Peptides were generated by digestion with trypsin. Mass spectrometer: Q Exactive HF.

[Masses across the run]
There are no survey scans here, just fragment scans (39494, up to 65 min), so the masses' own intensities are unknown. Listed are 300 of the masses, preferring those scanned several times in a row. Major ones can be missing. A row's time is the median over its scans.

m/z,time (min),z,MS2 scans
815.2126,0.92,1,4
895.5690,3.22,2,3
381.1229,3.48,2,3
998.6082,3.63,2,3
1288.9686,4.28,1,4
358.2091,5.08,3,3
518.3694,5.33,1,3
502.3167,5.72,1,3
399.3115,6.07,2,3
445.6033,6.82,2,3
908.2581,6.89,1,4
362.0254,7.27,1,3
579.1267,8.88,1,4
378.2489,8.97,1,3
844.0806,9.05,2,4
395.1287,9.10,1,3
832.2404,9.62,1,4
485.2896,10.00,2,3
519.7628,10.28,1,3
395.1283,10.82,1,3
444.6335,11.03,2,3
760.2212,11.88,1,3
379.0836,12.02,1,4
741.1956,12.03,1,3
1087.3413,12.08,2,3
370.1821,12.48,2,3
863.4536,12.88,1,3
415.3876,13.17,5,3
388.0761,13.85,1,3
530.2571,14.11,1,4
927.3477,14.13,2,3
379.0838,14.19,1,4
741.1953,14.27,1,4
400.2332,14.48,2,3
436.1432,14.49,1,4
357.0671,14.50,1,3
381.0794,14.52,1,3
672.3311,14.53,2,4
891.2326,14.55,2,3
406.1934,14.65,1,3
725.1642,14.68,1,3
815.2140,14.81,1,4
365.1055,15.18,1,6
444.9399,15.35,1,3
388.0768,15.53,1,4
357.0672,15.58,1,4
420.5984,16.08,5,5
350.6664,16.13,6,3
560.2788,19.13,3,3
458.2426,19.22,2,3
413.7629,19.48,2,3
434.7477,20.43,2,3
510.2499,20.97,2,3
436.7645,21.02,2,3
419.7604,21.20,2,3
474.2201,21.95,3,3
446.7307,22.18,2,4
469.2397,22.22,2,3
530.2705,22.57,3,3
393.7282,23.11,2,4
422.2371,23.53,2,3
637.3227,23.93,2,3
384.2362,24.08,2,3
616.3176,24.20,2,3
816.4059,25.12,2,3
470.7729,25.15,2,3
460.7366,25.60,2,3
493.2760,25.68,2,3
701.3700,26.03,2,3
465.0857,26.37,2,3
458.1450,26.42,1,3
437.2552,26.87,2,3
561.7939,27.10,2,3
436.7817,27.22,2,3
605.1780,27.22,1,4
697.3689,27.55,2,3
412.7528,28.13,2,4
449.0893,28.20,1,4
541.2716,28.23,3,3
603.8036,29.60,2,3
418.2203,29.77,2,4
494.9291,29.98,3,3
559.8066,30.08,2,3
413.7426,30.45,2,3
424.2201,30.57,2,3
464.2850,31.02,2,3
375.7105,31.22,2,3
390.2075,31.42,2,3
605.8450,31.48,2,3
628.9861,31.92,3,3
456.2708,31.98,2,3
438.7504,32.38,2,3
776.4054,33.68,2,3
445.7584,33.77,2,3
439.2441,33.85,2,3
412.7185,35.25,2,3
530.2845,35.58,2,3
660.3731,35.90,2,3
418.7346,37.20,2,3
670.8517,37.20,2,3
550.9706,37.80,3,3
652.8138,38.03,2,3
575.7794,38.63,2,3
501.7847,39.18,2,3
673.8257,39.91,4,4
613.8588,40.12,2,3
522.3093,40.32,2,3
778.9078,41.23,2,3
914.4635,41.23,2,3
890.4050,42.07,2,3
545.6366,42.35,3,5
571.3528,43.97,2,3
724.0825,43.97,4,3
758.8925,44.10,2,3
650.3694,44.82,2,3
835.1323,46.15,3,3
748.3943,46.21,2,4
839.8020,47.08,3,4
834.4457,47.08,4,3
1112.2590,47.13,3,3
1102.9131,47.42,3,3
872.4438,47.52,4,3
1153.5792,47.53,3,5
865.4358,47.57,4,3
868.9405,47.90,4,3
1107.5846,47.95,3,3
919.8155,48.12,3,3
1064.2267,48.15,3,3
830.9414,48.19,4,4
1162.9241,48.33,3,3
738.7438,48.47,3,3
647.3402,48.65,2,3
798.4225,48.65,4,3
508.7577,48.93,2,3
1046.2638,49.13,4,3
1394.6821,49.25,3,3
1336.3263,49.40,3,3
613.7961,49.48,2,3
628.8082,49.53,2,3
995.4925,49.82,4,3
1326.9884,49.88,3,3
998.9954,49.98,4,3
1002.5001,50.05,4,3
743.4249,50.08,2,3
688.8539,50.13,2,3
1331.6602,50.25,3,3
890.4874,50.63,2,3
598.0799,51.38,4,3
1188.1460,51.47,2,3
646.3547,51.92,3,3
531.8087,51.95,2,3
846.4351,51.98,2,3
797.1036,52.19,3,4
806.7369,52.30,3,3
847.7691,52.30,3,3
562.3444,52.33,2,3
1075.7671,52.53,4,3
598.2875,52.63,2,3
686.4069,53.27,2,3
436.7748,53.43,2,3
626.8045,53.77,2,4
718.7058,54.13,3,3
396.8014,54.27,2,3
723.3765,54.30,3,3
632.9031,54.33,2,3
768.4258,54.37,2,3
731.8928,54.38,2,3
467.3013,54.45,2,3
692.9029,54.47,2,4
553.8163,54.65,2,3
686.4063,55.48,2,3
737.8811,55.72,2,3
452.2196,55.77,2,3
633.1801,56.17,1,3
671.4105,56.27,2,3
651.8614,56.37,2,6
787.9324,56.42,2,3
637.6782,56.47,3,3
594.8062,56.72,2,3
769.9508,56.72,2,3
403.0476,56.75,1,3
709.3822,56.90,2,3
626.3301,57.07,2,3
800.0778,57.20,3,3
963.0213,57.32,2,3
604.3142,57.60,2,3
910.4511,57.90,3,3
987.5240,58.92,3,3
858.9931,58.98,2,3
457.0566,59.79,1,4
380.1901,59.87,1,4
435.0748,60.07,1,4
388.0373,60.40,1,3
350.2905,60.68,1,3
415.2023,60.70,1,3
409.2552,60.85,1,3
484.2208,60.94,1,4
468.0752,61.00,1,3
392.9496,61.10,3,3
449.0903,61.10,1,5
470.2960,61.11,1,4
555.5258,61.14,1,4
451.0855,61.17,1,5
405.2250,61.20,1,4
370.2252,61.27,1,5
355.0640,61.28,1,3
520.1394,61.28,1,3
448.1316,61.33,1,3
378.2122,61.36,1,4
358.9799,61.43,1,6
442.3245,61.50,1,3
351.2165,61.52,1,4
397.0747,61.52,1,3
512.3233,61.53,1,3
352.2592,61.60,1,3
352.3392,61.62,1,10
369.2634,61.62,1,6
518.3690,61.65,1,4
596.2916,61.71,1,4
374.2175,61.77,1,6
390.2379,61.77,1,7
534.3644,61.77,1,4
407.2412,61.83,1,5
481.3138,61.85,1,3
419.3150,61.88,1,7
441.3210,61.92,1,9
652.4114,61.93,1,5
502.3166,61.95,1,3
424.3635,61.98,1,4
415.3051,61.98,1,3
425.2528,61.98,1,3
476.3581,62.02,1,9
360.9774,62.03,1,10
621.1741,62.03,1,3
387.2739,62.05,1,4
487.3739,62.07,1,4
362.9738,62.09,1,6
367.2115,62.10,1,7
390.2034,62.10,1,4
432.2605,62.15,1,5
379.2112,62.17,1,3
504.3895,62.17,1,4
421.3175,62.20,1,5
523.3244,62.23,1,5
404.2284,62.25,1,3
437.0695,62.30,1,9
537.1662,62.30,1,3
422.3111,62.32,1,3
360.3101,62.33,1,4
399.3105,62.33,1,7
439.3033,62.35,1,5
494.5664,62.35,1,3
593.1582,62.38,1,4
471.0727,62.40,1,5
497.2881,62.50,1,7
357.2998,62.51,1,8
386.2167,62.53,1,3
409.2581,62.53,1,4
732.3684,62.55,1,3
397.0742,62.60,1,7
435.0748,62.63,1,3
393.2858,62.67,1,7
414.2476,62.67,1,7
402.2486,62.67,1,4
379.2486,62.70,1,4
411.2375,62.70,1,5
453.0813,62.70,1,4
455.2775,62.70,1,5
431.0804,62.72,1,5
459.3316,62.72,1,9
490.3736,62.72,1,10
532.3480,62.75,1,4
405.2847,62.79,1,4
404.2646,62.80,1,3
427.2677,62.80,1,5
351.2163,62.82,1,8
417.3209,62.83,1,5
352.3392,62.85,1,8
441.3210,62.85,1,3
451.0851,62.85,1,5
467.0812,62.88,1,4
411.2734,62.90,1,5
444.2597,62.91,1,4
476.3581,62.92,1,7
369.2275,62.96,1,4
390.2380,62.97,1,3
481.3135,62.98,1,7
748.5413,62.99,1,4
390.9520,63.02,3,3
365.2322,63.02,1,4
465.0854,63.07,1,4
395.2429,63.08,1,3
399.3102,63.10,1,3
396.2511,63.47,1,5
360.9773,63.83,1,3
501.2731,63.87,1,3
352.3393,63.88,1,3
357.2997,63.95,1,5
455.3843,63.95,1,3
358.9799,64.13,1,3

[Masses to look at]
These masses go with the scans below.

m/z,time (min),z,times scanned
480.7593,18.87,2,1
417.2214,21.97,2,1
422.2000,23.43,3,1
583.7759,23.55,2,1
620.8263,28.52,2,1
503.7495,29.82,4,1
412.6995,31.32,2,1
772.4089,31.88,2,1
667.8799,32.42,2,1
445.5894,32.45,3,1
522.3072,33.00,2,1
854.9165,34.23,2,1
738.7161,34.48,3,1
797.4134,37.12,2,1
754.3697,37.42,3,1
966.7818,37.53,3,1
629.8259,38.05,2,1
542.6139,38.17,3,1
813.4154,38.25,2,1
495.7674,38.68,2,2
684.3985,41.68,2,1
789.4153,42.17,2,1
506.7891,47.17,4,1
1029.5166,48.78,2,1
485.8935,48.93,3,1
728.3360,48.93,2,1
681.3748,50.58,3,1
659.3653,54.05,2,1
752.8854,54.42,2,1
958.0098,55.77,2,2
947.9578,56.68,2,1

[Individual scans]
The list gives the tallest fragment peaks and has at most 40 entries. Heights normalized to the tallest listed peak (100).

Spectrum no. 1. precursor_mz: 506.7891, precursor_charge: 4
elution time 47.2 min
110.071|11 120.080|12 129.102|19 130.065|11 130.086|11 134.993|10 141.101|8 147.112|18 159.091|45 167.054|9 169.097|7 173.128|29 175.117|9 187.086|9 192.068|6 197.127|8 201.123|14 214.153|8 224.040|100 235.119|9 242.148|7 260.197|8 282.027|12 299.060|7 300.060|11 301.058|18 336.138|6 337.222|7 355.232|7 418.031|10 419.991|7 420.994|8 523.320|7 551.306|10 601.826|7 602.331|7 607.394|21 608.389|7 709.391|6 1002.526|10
Call: QILPAWLTVEEHPHLLK
Estimated probability: 99%
Other contenders: none in contention
Peak annotations: {"110.071": "H immonium", "129.102": "y1-H2O", "130.086": "y1-NH3", "147.112": "y1", "159.091": "W immonium", "214.153": "a2", "242.148": "b2", "260.197": "y2", "337.222": "b3-H2O", "355.232": "b3", "523.320": "b5", "551.306": "y9^2+", "601.826": "y10^2+", "602.331": "y10^2+ M+1", "607.394": "y5", "709.391": "b6", "1002.526": "y8"}

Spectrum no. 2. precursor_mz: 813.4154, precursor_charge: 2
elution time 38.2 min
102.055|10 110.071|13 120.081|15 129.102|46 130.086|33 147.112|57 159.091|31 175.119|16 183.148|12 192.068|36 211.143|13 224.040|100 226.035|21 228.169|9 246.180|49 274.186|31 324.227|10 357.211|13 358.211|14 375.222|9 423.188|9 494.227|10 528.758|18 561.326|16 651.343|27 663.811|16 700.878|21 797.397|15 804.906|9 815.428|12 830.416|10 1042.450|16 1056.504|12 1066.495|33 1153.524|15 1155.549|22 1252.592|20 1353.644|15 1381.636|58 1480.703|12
Call: FPLIISGHDAEGDVR
Estimated probability: 90%
Other contenders: none in contention
Peak annotations: {"102.055": "E immonium", "110.071": "H immonium", "120.081": "F immonium", "175.119": "y1", "274.186": "y2", "358.211": "b3", "804.906": "precursor-NH3^2+", "1042.450": "y10"}

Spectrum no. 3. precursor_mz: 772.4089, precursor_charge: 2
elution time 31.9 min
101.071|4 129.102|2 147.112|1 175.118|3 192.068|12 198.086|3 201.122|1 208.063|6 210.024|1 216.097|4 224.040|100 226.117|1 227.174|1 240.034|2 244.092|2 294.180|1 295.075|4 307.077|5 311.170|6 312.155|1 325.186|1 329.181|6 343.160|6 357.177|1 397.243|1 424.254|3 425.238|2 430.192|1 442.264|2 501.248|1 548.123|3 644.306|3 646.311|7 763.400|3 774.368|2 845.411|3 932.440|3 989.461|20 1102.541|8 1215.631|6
Call: QSILLGSAQPTSGER
Estimated probability: 99%
Other contenders: none in contention
Peak annotations: {"101.071": "a1", "175.118": "y1", "198.086": "b2-H2O", "216.097": "b2", "311.170": "b3-H2O", "312.155": "b3-NH3", "329.181": "b3", "343.160": "internal PTSG", "424.254": "b4-H2O", "425.238": "b4-NH3", "442.264": "b4", "646.311": "y6", "763.400": "precursor-H2O^2+", "774.368": "y7", "845.411": "y8", "932.440": "y9", "989.461": "y10", "1102.541": "y11", "1215.631": "y12"}

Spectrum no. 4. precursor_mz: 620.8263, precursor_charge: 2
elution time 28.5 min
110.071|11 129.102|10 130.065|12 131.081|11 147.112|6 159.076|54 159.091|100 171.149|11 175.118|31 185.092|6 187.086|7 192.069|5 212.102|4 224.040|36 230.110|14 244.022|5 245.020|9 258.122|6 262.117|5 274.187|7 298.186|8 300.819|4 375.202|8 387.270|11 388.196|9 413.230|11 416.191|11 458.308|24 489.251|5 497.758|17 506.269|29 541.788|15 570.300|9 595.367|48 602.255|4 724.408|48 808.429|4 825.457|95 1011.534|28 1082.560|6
Call: TGAWTEHALVR
Estimated probability: 99%
Other contenders: none in contention
Peak annotations: {"110.071": "H immonium", "131.081": "a2", "159.076": "b2", "159.091": "W immonium", "175.118": "y1", "212.102": "b3-H2O", "230.110": "b3", "258.122": "internal AW", "274.187": "y2", "298.186": "y5^2+", "387.270": "y3", "388.196": "a4", "413.230": "y7^2+", "416.191": "b4", "458.308": "y4", "497.758": "y8-NH3^2+", "506.269": "y8^2+", "541.788": "y9^2+", "570.300": "y10^2+", "595.367": "y5", "724.408": "y6", "808.429": "y7-NH3", "825.457": "y7", "1011.534": "y8"}

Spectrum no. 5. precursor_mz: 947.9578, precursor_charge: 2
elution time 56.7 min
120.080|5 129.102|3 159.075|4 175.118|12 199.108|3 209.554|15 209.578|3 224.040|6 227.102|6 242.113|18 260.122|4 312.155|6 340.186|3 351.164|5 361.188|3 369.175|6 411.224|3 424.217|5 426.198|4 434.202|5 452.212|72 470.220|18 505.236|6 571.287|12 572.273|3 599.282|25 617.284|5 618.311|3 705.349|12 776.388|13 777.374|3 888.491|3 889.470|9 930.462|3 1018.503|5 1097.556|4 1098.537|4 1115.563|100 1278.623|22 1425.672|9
Call: [-17.0265]-QVTGTFYPELASLNTDR
Estimated probability: 90%
Other contenders: none in contention
Peak annotations: {"120.080": "F immonium", "159.075": "internal TG", "175.118": "y1", "199.108": "internal PE-CO", "227.102": "internal PE", "242.113": "internal TGT-H2O", "260.122": "internal TGT", "312.155": "b3", "340.186": "internal PEL", "351.164": "b4-H2O", "369.175": "b4", "411.224": "internal PELA", "452.212": "b5-H2O", "470.220": "b5", "505.236": "y4", "599.282": "b6-H2O", "617.284": "b6", "618.311": "y5", "705.349": "y6", "776.388": "y7", "889.470": "y8", "1018.503": "y9", "1097.556": "y10-H2O", "1098.537": "y10-NH3", "1115.563": "y10", "1278.623": "y11", "1425.672": "y12"}

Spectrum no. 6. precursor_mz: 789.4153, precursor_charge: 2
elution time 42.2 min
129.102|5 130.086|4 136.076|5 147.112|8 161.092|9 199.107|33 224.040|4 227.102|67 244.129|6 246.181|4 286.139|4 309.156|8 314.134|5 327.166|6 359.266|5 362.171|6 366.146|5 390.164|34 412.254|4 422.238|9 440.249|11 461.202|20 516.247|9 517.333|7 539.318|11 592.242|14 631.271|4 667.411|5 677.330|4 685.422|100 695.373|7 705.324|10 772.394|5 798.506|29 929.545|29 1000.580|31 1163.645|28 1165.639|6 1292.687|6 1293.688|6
Call: TSPEYAMLPAGTIVK
Estimated probability: 99%
Other contenders: none in contention
Peak annotations: {"129.102": "y1-H2O", "130.086": "y1-NH3", "136.076": "Y immonium", "147.112": "y1", "161.092": "a2", "199.107": "internal PE-CO", "227.102": "internal PE", "246.181": "y2", "286.139": "b3", "314.134": "internal SPE", "327.166": "internal PAGT", "359.266": "y3", "366.146": "internal YAM", "390.164": "internal PEY", "440.249": "internal PAGTI", "461.202": "internal PEYA", "517.333": "y5", "539.318": "internal PAGTIV", "592.242": "internal PEYAM", "631.271": "b6-H2O", "667.411": "y7-H2O", "685.422": "y7", "695.373": "y13^2+", "705.324": "internal PEYAML", "798.506": "y8", "929.545": "y9", "1000.580": "y10", "1163.645": "y11", "1292.687": "y12", "1293.688": "y12 M+1"}

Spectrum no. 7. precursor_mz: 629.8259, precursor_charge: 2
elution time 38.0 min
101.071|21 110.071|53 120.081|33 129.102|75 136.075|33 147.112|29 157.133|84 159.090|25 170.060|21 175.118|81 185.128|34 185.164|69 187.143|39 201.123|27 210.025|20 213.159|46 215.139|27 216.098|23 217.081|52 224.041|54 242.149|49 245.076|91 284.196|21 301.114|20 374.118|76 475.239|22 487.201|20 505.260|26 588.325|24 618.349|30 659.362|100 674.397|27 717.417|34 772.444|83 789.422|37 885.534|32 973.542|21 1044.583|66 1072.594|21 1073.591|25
Call: DEELIALYHR
Estimated probability: 50%
Other contenders: DEELLALYHR, probability 50%
The I/L forms fit the peaks equally well.
Peak annotations for the leading candidate: {"110.071": "H immonium", "136.075": "Y immonium", "175.118": "y1", "217.081": "a2", "245.076": "b2", "374.118": "b3", "475.239": "y3", "487.201": "b4", "588.325": "y4", "659.362": "y5", "772.444": "y6", "885.534": "y7"}

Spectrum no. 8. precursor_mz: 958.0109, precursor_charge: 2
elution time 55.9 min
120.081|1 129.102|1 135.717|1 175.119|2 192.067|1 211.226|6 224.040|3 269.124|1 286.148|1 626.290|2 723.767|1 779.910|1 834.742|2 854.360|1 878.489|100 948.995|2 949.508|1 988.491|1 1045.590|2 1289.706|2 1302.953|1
Call: no confident match

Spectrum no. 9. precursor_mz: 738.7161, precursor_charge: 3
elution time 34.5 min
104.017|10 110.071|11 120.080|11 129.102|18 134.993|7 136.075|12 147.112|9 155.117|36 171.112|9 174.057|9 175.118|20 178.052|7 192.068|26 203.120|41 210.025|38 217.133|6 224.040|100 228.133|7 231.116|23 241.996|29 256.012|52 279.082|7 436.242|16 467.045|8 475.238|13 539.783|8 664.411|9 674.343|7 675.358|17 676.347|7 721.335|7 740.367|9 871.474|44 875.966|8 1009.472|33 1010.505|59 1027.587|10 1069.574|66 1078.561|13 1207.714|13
Call: VMATSVLNNSQPTPVTVHYR
Estimated probability: 90%
Other contenders: none in contention
Peak annotations: {"110.071": "H immonium", "136.075": "Y immonium", "175.118": "y1", "203.120": "a2", "231.116": "b2", "436.242": "y7^2+", "475.238": "y3", "675.358": "y5", "871.474": "y7", "1069.574": "y9"}

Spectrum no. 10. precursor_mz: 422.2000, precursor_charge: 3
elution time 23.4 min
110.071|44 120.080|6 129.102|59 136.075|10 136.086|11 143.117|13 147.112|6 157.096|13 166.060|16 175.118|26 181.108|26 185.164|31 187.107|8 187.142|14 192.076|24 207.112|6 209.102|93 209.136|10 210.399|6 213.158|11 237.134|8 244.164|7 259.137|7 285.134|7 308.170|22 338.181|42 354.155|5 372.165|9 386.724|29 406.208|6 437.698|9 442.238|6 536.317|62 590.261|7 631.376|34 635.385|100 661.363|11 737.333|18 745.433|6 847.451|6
Call: GVAYHFHDYR
Estimated probability: 99%
Other contenders: none in contention
Peak annotations: {"110.071": "H immonium", "120.080": "F immonium", "129.102": "a2", "136.075": "Y immonium", "157.096": "b2", "175.118": "y1", "338.181": "y2", "372.165": "internal AYH", "437.698": "y6^2+", "590.261": "y4", "737.333": "y5"}

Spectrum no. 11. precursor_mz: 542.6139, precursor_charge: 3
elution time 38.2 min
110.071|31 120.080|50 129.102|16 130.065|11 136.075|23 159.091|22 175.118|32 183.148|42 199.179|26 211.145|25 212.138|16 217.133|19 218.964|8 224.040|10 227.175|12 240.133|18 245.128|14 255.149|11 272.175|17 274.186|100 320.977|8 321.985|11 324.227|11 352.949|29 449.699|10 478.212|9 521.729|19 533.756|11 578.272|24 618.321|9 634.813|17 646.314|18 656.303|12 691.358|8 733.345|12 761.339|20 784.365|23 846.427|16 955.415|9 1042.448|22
Same neutral mass as scan 2, in a different charge state and at about the same time. Shared peaks include scan 2's y1, y2 and y10.
Call: FPLIISGHDAEGDVR
Estimated probability: 99%
Other contenders: none in contention
Peak annotations: {"110.071": "H immonium", "120.080": "F immonium", "175.118": "y1", "183.148": "internal PL-CO", "199.179": "internal LI-CO", "211.145": "internal PL", "217.133": "a2", "227.175": "internal LI", "245.128": "b2", "274.186": "y2", "324.227": "internal PLI", "449.699": "y8^2+", "478.212": "y9^2+", "521.729": "y10^2+", "578.272": "y11^2+", "634.813": "y12^2+", "646.314": "y6", "691.358": "y13^2+", "761.339": "y7", "955.415": "y9", "1042.448": "y10"}

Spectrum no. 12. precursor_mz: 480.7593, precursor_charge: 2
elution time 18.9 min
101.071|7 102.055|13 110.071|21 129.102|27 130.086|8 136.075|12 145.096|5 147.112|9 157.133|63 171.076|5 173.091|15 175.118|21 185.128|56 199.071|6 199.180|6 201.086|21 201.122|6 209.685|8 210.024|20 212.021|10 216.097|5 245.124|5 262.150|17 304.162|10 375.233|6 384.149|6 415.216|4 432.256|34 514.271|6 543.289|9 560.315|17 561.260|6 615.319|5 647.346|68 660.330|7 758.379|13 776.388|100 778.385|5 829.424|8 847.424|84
Call: IAESQGISR
Estimated probability: 99%
Other contenders: none in contention
Peak annotations: {"101.071": "Q immonium", "102.055": "E immonium", "157.133": "a2", "173.091": "internal AE-CO", "175.118": "y1", "185.128": "b2", "201.086": "internal AE", "201.122": "internal IS", "216.097": "internal SQ", "245.124": "y2-NH3", "262.150": "y2", "375.233": "y3", "432.256": "y4", "543.289": "y5-NH3", "560.315": "y5", "647.346": "y6", "758.379": "y7-H2O", "776.388": "y7", "847.424": "y8"}

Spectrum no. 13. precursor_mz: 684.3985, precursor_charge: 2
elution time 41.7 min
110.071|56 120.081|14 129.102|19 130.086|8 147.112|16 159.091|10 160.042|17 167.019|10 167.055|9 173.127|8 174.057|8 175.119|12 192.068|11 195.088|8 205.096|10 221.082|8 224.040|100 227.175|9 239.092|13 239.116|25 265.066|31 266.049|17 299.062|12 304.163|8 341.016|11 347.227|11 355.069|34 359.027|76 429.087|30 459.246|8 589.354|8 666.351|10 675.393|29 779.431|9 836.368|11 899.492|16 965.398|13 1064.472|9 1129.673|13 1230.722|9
Call: HTVQSLIIESLK
Estimated probability: 99%
Other contenders: none in contention
Peak annotations: {"110.071": "H immonium", "129.102": "y1-H2O", "130.086": "y1-NH3", "147.112": "y1", "239.116": "b2", "347.227": "y3", "459.246": "y4-NH3", "589.354": "y5", "666.351": "b6", "675.393": "precursor-H2O^2+", "779.431": "b7", "1129.673": "y10", "1230.722": "y11"}

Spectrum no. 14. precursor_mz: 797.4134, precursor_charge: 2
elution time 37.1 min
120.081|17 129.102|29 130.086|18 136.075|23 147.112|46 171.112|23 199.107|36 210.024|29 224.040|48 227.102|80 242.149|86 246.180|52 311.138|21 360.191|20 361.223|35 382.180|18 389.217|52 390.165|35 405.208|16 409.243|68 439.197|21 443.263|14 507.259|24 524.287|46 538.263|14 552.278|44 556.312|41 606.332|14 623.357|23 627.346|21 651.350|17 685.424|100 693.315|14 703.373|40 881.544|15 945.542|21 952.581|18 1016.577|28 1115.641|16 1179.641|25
Against scan 6, the neutral mass is about 16.00 Da heavier. Recurring here: scan 6's y1, y2 and y7. Moved by the same mass, divided by the ion's charge: that scan's y9 to 945.542, y10 to 1016.577, y11 to 1179.641, y13^2+ to 703.373.
Call: TSPEYAM[+15.9949]LPAGTIVK
Estimated probability: 99%
Other contenders: none in contention
Peak annotations: {"129.102": "y1-H2O", "130.086": "y1-NH3", "136.075": "Y immonium", "147.112": "y1", "246.180": "y2", "390.165": "internal PEY", "685.424": "y7", "703.373": "y13^2+", "881.544": "y9-CH4SO", "945.542": "y9", "952.581": "y10-CH4SO", "1016.577": "y10", "1115.641": "y11-CH4SO", "1179.641": "y11"}

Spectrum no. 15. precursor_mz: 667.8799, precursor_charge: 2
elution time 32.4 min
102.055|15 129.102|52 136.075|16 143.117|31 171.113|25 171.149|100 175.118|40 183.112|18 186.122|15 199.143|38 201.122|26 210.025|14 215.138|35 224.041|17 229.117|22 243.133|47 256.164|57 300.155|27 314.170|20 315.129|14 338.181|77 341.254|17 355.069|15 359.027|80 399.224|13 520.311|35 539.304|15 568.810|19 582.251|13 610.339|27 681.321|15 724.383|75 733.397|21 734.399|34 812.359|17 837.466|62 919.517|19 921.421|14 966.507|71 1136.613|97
Call: VVGLEINANHLR
Estimated probability: 99%
Other contenders: none in contention
Peak annotations: {"102.055": "E immonium", "143.117": "internal GL-CO", "171.113": "internal GL", "171.149": "a2", "175.118": "y1", "199.143": "b2", "215.138": "internal LE-CO", "243.133": "internal LE", "256.164": "b3", "300.155": "internal GLE", "399.224": "internal VGLE", "539.304": "y4", "568.810": "y10^2+", "610.339": "y5", "724.383": "y6", "837.466": "y7", "966.507": "y8", "1136.613": "y10"}

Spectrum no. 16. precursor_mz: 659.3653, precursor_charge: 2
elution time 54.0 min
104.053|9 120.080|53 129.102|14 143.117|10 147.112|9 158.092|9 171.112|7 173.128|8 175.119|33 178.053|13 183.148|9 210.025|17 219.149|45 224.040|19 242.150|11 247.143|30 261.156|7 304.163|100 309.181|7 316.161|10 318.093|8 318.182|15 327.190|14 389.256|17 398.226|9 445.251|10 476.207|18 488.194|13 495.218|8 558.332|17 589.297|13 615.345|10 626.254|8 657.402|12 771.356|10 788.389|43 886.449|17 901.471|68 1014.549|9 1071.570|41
Call: VFGILQALGDER
Estimated probability: 90%
Other contenders: none in contention
Peak annotations: {"120.080": "F immonium", "143.117": "internal GI-CO", "158.092": "y1-NH3", "171.112": "internal GI", "175.119": "y1", "219.149": "a2", "242.150": "internal LQ", "247.143": "b2", "304.163": "b3", "318.182": "internal FGI", "476.207": "y4", "589.297": "y5", "771.356": "y7-NH3", "788.389": "y7", "901.471": "y8", "1014.549": "b10", "1071.570": "y10"}

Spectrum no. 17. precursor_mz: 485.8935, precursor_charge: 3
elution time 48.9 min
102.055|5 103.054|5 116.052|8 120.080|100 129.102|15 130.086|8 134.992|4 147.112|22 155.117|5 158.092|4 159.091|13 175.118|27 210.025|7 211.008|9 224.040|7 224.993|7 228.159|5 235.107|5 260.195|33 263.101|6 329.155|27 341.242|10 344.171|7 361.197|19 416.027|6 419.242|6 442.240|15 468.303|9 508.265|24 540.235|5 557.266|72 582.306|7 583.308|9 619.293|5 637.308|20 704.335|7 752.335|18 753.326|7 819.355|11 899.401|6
Call: RGDLDFDEFWR
Estimated probability: 99%
Other contenders: none in contention
Peak annotations: {"102.055": "E immonium", "120.080": "F immonium", "158.092": "y1-NH3", "159.091": "W immonium", "175.118": "y1", "235.107": "internal DF-CO", "263.101": "internal DF", "329.155": "b3", "344.171": "y2-NH3", "361.197": "y2", "442.240": "b4", "508.265": "y3", "540.235": "b5-NH3", "557.266": "b5", "619.293": "y4-H2O", "637.308": "y4", "704.335": "b6", "752.335": "y5", "819.355": "b7", "899.401": "y6"}

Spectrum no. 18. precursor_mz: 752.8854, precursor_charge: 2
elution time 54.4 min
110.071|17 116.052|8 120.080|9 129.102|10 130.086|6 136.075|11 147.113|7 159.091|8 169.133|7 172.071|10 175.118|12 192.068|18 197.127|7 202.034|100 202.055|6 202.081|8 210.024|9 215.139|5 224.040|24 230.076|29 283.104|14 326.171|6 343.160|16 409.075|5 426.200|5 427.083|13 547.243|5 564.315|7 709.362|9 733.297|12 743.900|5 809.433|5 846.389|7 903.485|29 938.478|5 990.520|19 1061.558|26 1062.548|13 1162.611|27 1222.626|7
Call: NDLTASPLELFER
Estimated probability: 99%
Other contenders: none in contention
Peak annotations: {"120.080": "F immonium", "175.118": "y1", "202.081": "a2", "230.076": "b2", "343.160": "b3", "426.200": "b4-H2O", "564.315": "y4", "903.485": "y7", "990.520": "y8", "1061.558": "y9", "1162.611": "y10"}

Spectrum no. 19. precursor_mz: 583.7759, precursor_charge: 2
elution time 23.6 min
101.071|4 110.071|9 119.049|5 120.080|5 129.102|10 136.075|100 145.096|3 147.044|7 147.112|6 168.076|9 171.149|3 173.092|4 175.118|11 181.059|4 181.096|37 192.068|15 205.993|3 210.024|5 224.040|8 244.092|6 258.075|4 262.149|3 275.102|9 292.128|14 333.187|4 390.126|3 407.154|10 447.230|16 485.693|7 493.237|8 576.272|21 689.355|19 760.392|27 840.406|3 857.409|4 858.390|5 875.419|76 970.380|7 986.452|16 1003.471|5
Call: YQDALENASR
Estimated probability: 99%
Other contenders: none in contention
Peak annotations: {"101.071": "Q immonium", "136.075": "Y immonium", "175.118": "y1", "244.092": "internal QD", "262.149": "y2", "275.102": "b2-NH3", "292.128": "b2", "333.187": "y3", "390.126": "b3-NH3", "407.154": "b3", "447.230": "y4", "493.237": "y9-H2O^2+", "576.272": "y5", "689.355": "y6", "760.392": "y7", "857.409": "y8-H2O", "858.390": "y8-NH3", "875.419": "y8", "986.452": "y9-NH3", "1003.471": "y9"}

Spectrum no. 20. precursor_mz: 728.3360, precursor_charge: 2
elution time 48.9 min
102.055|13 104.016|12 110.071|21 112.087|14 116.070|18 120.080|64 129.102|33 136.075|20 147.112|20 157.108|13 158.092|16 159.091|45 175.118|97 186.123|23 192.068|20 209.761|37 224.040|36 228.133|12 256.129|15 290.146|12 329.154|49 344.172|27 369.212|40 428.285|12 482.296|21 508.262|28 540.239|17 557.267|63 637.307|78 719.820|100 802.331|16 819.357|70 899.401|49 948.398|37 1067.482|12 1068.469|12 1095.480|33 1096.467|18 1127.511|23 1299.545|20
Same neutral mass as scan 17, in a different charge state and at about the same time. Recurring here: scan 17's b3, b5, b7, y1, y3, y4 and y6.
Call: RGDLDFDEFWR
Estimated probability: 99%
Other contenders: none in contention
Peak annotations: {"102.055": "E immonium", "112.087": "R-NH3 immonium", "120.080": "F immonium", "157.108": "y1-H2O", "158.092": "y1-NH3", "159.091": "W immonium", "175.118": "y1", "329.154": "b3", "344.172": "y2-NH3", "508.262": "y3", "540.239": "b5-NH3", "557.267": "b5", "637.307": "y4", "719.820": "precursor-NH3^2+", "802.331": "b7-NH3", "819.357": "b7", "899.401": "y6", "948.398": "b8", "1067.482": "a9", "1095.480": "b9", "1127.511": "y8", "1299.545": "y10"}

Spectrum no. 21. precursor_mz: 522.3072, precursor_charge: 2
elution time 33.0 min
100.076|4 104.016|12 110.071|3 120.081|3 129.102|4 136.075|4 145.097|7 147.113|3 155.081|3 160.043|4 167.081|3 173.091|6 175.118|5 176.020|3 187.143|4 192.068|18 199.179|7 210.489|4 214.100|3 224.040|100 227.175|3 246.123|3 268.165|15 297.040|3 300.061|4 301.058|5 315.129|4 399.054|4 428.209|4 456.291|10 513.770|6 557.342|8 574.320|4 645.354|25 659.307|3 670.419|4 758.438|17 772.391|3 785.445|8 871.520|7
Call: ATLIAENLAK
Estimated probability: 99%
Other contenders: none in contention
Peak annotations: {"129.102": "y1-H2O", "145.097": "a2", "147.113": "y1", "155.081": "b2-H2O", "173.091": "b2", "268.165": "b3-H2O", "315.129": "internal AEN", "574.320": "y5", "645.354": "y6", "758.438": "y7", "871.520": "y8"}

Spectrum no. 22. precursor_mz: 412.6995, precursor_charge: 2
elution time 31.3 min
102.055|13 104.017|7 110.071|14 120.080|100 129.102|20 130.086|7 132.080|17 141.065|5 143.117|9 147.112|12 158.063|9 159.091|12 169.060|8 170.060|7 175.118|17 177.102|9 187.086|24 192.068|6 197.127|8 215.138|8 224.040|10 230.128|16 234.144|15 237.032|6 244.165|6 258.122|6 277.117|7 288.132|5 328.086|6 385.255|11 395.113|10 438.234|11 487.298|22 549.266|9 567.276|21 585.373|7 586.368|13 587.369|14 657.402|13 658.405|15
Call: AWEGFSK
Estimated probability: 98%
Other contenders: none in contention
Peak annotations: {"102.055": "E immonium", "120.080": "F immonium", "129.102": "y1-H2O", "130.086": "y1-NH3", "147.112": "y1", "159.091": "W immonium", "230.128": "a2", "234.144": "y2", "258.122": "b2", "438.234": "y4", "549.266": "y5-H2O", "567.276": "y5"}

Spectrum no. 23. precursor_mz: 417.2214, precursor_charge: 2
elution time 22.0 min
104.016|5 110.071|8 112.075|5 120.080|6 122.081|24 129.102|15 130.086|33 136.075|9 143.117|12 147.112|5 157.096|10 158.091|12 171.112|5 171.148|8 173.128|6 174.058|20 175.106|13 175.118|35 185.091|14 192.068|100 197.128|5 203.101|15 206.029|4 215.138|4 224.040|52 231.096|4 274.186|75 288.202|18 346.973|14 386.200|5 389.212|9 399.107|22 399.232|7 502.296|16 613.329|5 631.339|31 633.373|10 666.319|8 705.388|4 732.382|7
Call: TTEIDVR
Estimated probability: 99%
Other contenders: none in contention
Peak annotations: {"158.091": "y1-NH3", "175.106": "a2", "175.118": "y1", "185.091": "b2-H2O", "203.101": "b2", "274.186": "y2", "389.212": "y3", "502.296": "y4", "613.329": "y5-H2O", "631.339": "y5", "732.382": "y6"}

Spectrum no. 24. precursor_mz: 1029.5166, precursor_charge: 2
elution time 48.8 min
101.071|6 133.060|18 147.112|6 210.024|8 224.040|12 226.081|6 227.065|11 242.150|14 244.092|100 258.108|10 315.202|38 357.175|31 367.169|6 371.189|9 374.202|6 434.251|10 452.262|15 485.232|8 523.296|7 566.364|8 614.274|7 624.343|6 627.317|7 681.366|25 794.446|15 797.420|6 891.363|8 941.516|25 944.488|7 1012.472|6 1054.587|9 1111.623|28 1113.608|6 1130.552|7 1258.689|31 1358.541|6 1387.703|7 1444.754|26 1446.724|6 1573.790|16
Call: DQLQEGEFGLFLGTAHPAK
Estimated probability: 99%
Other contenders: none in contention
Peak annotations: {"101.071": "Q immonium", "147.112": "y1", "226.081": "b2-H2O", "227.065": "b2-NH3", "242.150": "internal QL", "244.092": "b2", "258.108": "internal QE", "315.202": "y3", "357.175": "b3", "367.169": "internal GTAH", "371.189": "internal LQE", "434.251": "y4-H2O", "452.262": "y4", "485.232": "b4", "523.296": "y5", "614.274": "b5", "624.343": "y6", "681.366": "y7", "794.446": "y8", "941.516": "y9", "1054.587": "y10", "1111.623": "y11", "1258.689": "y12", "1444.754": "y14", "1573.790": "y15"}

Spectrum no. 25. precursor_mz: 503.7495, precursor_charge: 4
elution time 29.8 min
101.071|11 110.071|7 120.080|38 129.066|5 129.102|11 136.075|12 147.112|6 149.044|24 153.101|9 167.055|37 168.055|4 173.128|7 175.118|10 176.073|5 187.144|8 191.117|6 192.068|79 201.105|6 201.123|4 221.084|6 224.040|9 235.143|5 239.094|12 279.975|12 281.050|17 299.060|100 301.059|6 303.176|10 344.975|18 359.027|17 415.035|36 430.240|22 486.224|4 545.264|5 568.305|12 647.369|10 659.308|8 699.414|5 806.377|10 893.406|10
Call: GAQFAEDASPMAHAIRPDK
Estimated probability: 90%
Other contenders: none in contention
Peak annotations: {"101.071": "a2", "110.071": "H immonium", "120.080": "F immonium", "129.066": "b2", "129.102": "y1-H2O", "147.112": "y1", "303.176": "y8^3+", "568.305": "y10^2+", "699.414": "y6"}

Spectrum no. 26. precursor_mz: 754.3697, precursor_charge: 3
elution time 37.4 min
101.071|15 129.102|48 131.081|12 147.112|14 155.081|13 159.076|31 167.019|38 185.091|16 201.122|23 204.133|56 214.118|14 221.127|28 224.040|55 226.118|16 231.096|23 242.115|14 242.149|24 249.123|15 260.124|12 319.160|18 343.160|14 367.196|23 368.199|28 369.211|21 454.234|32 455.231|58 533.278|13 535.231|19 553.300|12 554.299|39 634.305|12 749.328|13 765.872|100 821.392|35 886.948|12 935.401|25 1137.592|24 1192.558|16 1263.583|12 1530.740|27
Call: TGTTELQPGLAEKWDVSEDGK
Estimated probability: 99%
Other contenders: none in contention
Peak annotations: {"101.071": "Q immonium", "129.102": "y1-H2O", "131.081": "a2", "147.112": "y1", "155.081": "internal PG", "159.076": "b2", "204.133": "y2", "226.118": "internal QP", "231.096": "internal TE", "242.115": "b3-H2O", "242.149": "internal LQ", "260.124": "b3", "319.160": "y3", "343.160": "b4-H2O", "535.231": "y5", "634.305": "y6", "749.328": "y7", "765.872": "y14^2+", "821.392": "y15-NH3^2+", "935.401": "y8", "1263.583": "y11", "1530.740": "y14"}

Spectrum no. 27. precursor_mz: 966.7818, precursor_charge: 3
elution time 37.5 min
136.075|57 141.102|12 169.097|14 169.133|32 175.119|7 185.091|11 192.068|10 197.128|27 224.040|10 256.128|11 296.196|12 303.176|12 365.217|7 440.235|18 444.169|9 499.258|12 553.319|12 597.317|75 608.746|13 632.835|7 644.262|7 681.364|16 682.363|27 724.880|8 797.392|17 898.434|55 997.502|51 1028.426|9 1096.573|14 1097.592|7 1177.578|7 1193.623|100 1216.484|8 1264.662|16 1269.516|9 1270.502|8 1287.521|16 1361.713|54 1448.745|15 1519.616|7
Call: VGDGDTGPNTGGMGAYSPAPVVTDEIHQR
Estimated probability: 99%
Other contenders: none in contention
Peak annotations: {"136.075": "Y immonium", "141.102": "internal PA-CO", "169.097": "internal PA", "169.133": "internal PV-CO", "175.119": "y1", "185.091": "internal SP", "197.128": "internal PV", "256.128": "internal TGP", "296.196": "internal PVV", "303.176": "y2", "365.217": "internal PAPV", "440.235": "y3", "444.169": "b5", "499.258": "y8^2+", "553.319": "y4", "597.317": "y10^2+", "632.835": "y11^2+", "681.364": "y12^2+", "682.363": "y5", "724.880": "y13^2+", "797.392": "y6", "898.434": "y7", "997.502": "y8", "1028.426": "b12", "1096.573": "y9", "1193.623": "y10", "1216.484": "b14", "1264.662": "y11", "1269.516": "b15-H2O", "1270.502": "b15-NH3", "1287.521": "b15", "1361.713": "y12", "1448.745": "y13", "1519.616": "b17-H2O"}

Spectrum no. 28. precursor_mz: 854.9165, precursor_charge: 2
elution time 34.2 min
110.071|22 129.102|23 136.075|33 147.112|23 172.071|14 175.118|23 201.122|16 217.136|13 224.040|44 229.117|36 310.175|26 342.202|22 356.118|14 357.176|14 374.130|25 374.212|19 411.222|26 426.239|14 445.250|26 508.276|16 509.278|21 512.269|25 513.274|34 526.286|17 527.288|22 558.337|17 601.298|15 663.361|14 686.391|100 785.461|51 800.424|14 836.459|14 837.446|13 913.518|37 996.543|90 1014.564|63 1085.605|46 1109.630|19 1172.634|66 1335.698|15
Call: NGSDYSATQVGALAGAAR
Estimated probability: 99%
Other contenders: none in contention
Peak annotations: {"136.075": "Y immonium", "172.071": "b2", "175.118": "y1", "356.118": "b4-H2O", "374.130": "b4", "374.212": "y4", "445.250": "y5", "558.337": "y6", "686.391": "y8", "785.461": "y9", "913.518": "y10", "1014.564": "y11", "1085.605": "y12", "1172.634": "y13", "1335.698": "y14"}

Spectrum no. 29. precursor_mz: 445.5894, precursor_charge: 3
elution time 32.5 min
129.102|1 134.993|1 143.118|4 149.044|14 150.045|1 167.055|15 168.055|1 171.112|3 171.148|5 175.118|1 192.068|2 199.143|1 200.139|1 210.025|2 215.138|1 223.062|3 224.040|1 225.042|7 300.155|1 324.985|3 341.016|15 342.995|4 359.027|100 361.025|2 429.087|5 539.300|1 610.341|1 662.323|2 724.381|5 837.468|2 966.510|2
The same neutral mass as scan 15, at another charge and at about the same time. Recurring here: scan 15's b2, y1, y4, y5, y6, y7 and y8.
Call: VVGLEINANHLR
Estimated probability: 90%
Other contenders: none in contention
Peak annotations: {"171.148": "a2", "175.118": "y1", "199.143": "b2", "539.300": "y4", "610.341": "y5", "724.381": "y6", "837.468": "y7", "966.510": "y8"}

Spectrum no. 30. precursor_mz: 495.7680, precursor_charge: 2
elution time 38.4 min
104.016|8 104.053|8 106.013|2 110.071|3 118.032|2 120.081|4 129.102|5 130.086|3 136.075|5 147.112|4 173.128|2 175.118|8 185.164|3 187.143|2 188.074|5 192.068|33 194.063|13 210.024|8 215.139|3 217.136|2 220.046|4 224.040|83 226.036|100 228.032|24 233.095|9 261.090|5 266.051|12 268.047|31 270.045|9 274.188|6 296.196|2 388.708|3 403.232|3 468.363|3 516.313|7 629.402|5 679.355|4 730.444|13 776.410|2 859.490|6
Call: METLLEVR
Estimated probability: 99%
Other contenders: none in contention
Peak annotations: {"104.053": "M immonium", "175.118": "y1", "233.095": "a2", "261.090": "b2", "274.188": "y2", "403.232": "y3", "516.313": "y4", "629.402": "y5", "730.444": "y6", "859.490": "y7"}

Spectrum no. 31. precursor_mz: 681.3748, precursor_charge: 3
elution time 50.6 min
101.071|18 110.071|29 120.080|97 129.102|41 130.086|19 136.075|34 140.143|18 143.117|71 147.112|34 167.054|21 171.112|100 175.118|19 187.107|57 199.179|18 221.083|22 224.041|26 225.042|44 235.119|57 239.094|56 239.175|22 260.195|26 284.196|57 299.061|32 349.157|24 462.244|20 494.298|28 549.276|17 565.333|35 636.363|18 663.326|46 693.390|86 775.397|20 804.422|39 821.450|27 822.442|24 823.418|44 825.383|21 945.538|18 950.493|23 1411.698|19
Call: VALLPHNLSFEQGAASFLK
Estimated probability: 99%
Other contenders: none in contention
Peak annotations: {"101.071": "Q immonium", "110.071": "H immonium", "120.080": "F immonium", "129.102": "y1-H2O", "130.086": "y1-NH3", "143.117": "a2", "147.112": "y1", "171.112": "b2", "235.119": "internal PH", "260.195": "y2", "284.196": "b3", "349.157": "internal PHN", "462.244": "internal LPHN", "494.298": "y4", "549.276": "y10^2+", "565.333": "y5", "636.363": "y6", "693.390": "y7", "804.422": "y8-NH3", "821.450": "y8", "823.418": "y15^2+", "945.538": "b9", "950.493": "y9", "1411.698": "y13"}

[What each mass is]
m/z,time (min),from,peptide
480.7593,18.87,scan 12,IAESQGISR
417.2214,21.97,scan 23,TTEIDVR
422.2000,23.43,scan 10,GVAYHFHDYR
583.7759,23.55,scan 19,YQDALENASR
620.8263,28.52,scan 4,TGAWTEHALVR
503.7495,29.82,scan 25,GAQFAEDASPMAHAIRPDK
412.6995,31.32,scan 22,AWEGFSK
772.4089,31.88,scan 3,QSILLGSAQPTSGER
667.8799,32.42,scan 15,VVGLEINANHLR
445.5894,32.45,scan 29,VVGLEINANHLR
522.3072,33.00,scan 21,ATLIAENLAK
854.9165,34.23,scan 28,NGSDYSATQVGALAGAAR
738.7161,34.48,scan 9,VMATSVLNNSQPTPVTVHYR
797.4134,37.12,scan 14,TSPEYAM[+15.9949]LPAGTIVK
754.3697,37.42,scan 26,TGTTELQPGLAEKWDVSEDGK
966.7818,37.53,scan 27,VGDGDTGPNTGGMGAYSPAPVVTDEIHQR
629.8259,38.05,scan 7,DEELIALYHR (I or L uncertain)
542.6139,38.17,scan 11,FPLIISGHDAEGDVR
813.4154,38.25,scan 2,FPLIISGHDAEGDVR
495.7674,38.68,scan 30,METLLEVR
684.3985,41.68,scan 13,HTVQSLIIESLK
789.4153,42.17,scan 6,TSPEYAMLPAGTIVK
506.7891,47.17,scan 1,QILPAWLTVEEHPHLLK
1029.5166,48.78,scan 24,DQLQEGEFGLFLGTAHPAK
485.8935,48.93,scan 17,RGDLDFDEFWR
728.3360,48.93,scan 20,RGDLDFDEFWR
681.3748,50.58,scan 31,VALLPHNLSFEQGAASFLK
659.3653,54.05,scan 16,VFGILQALGDER
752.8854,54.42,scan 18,NDLTASPLELFER
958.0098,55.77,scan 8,unknown
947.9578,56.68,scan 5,[-17.0265]-QVTGTFYPELASLNTDR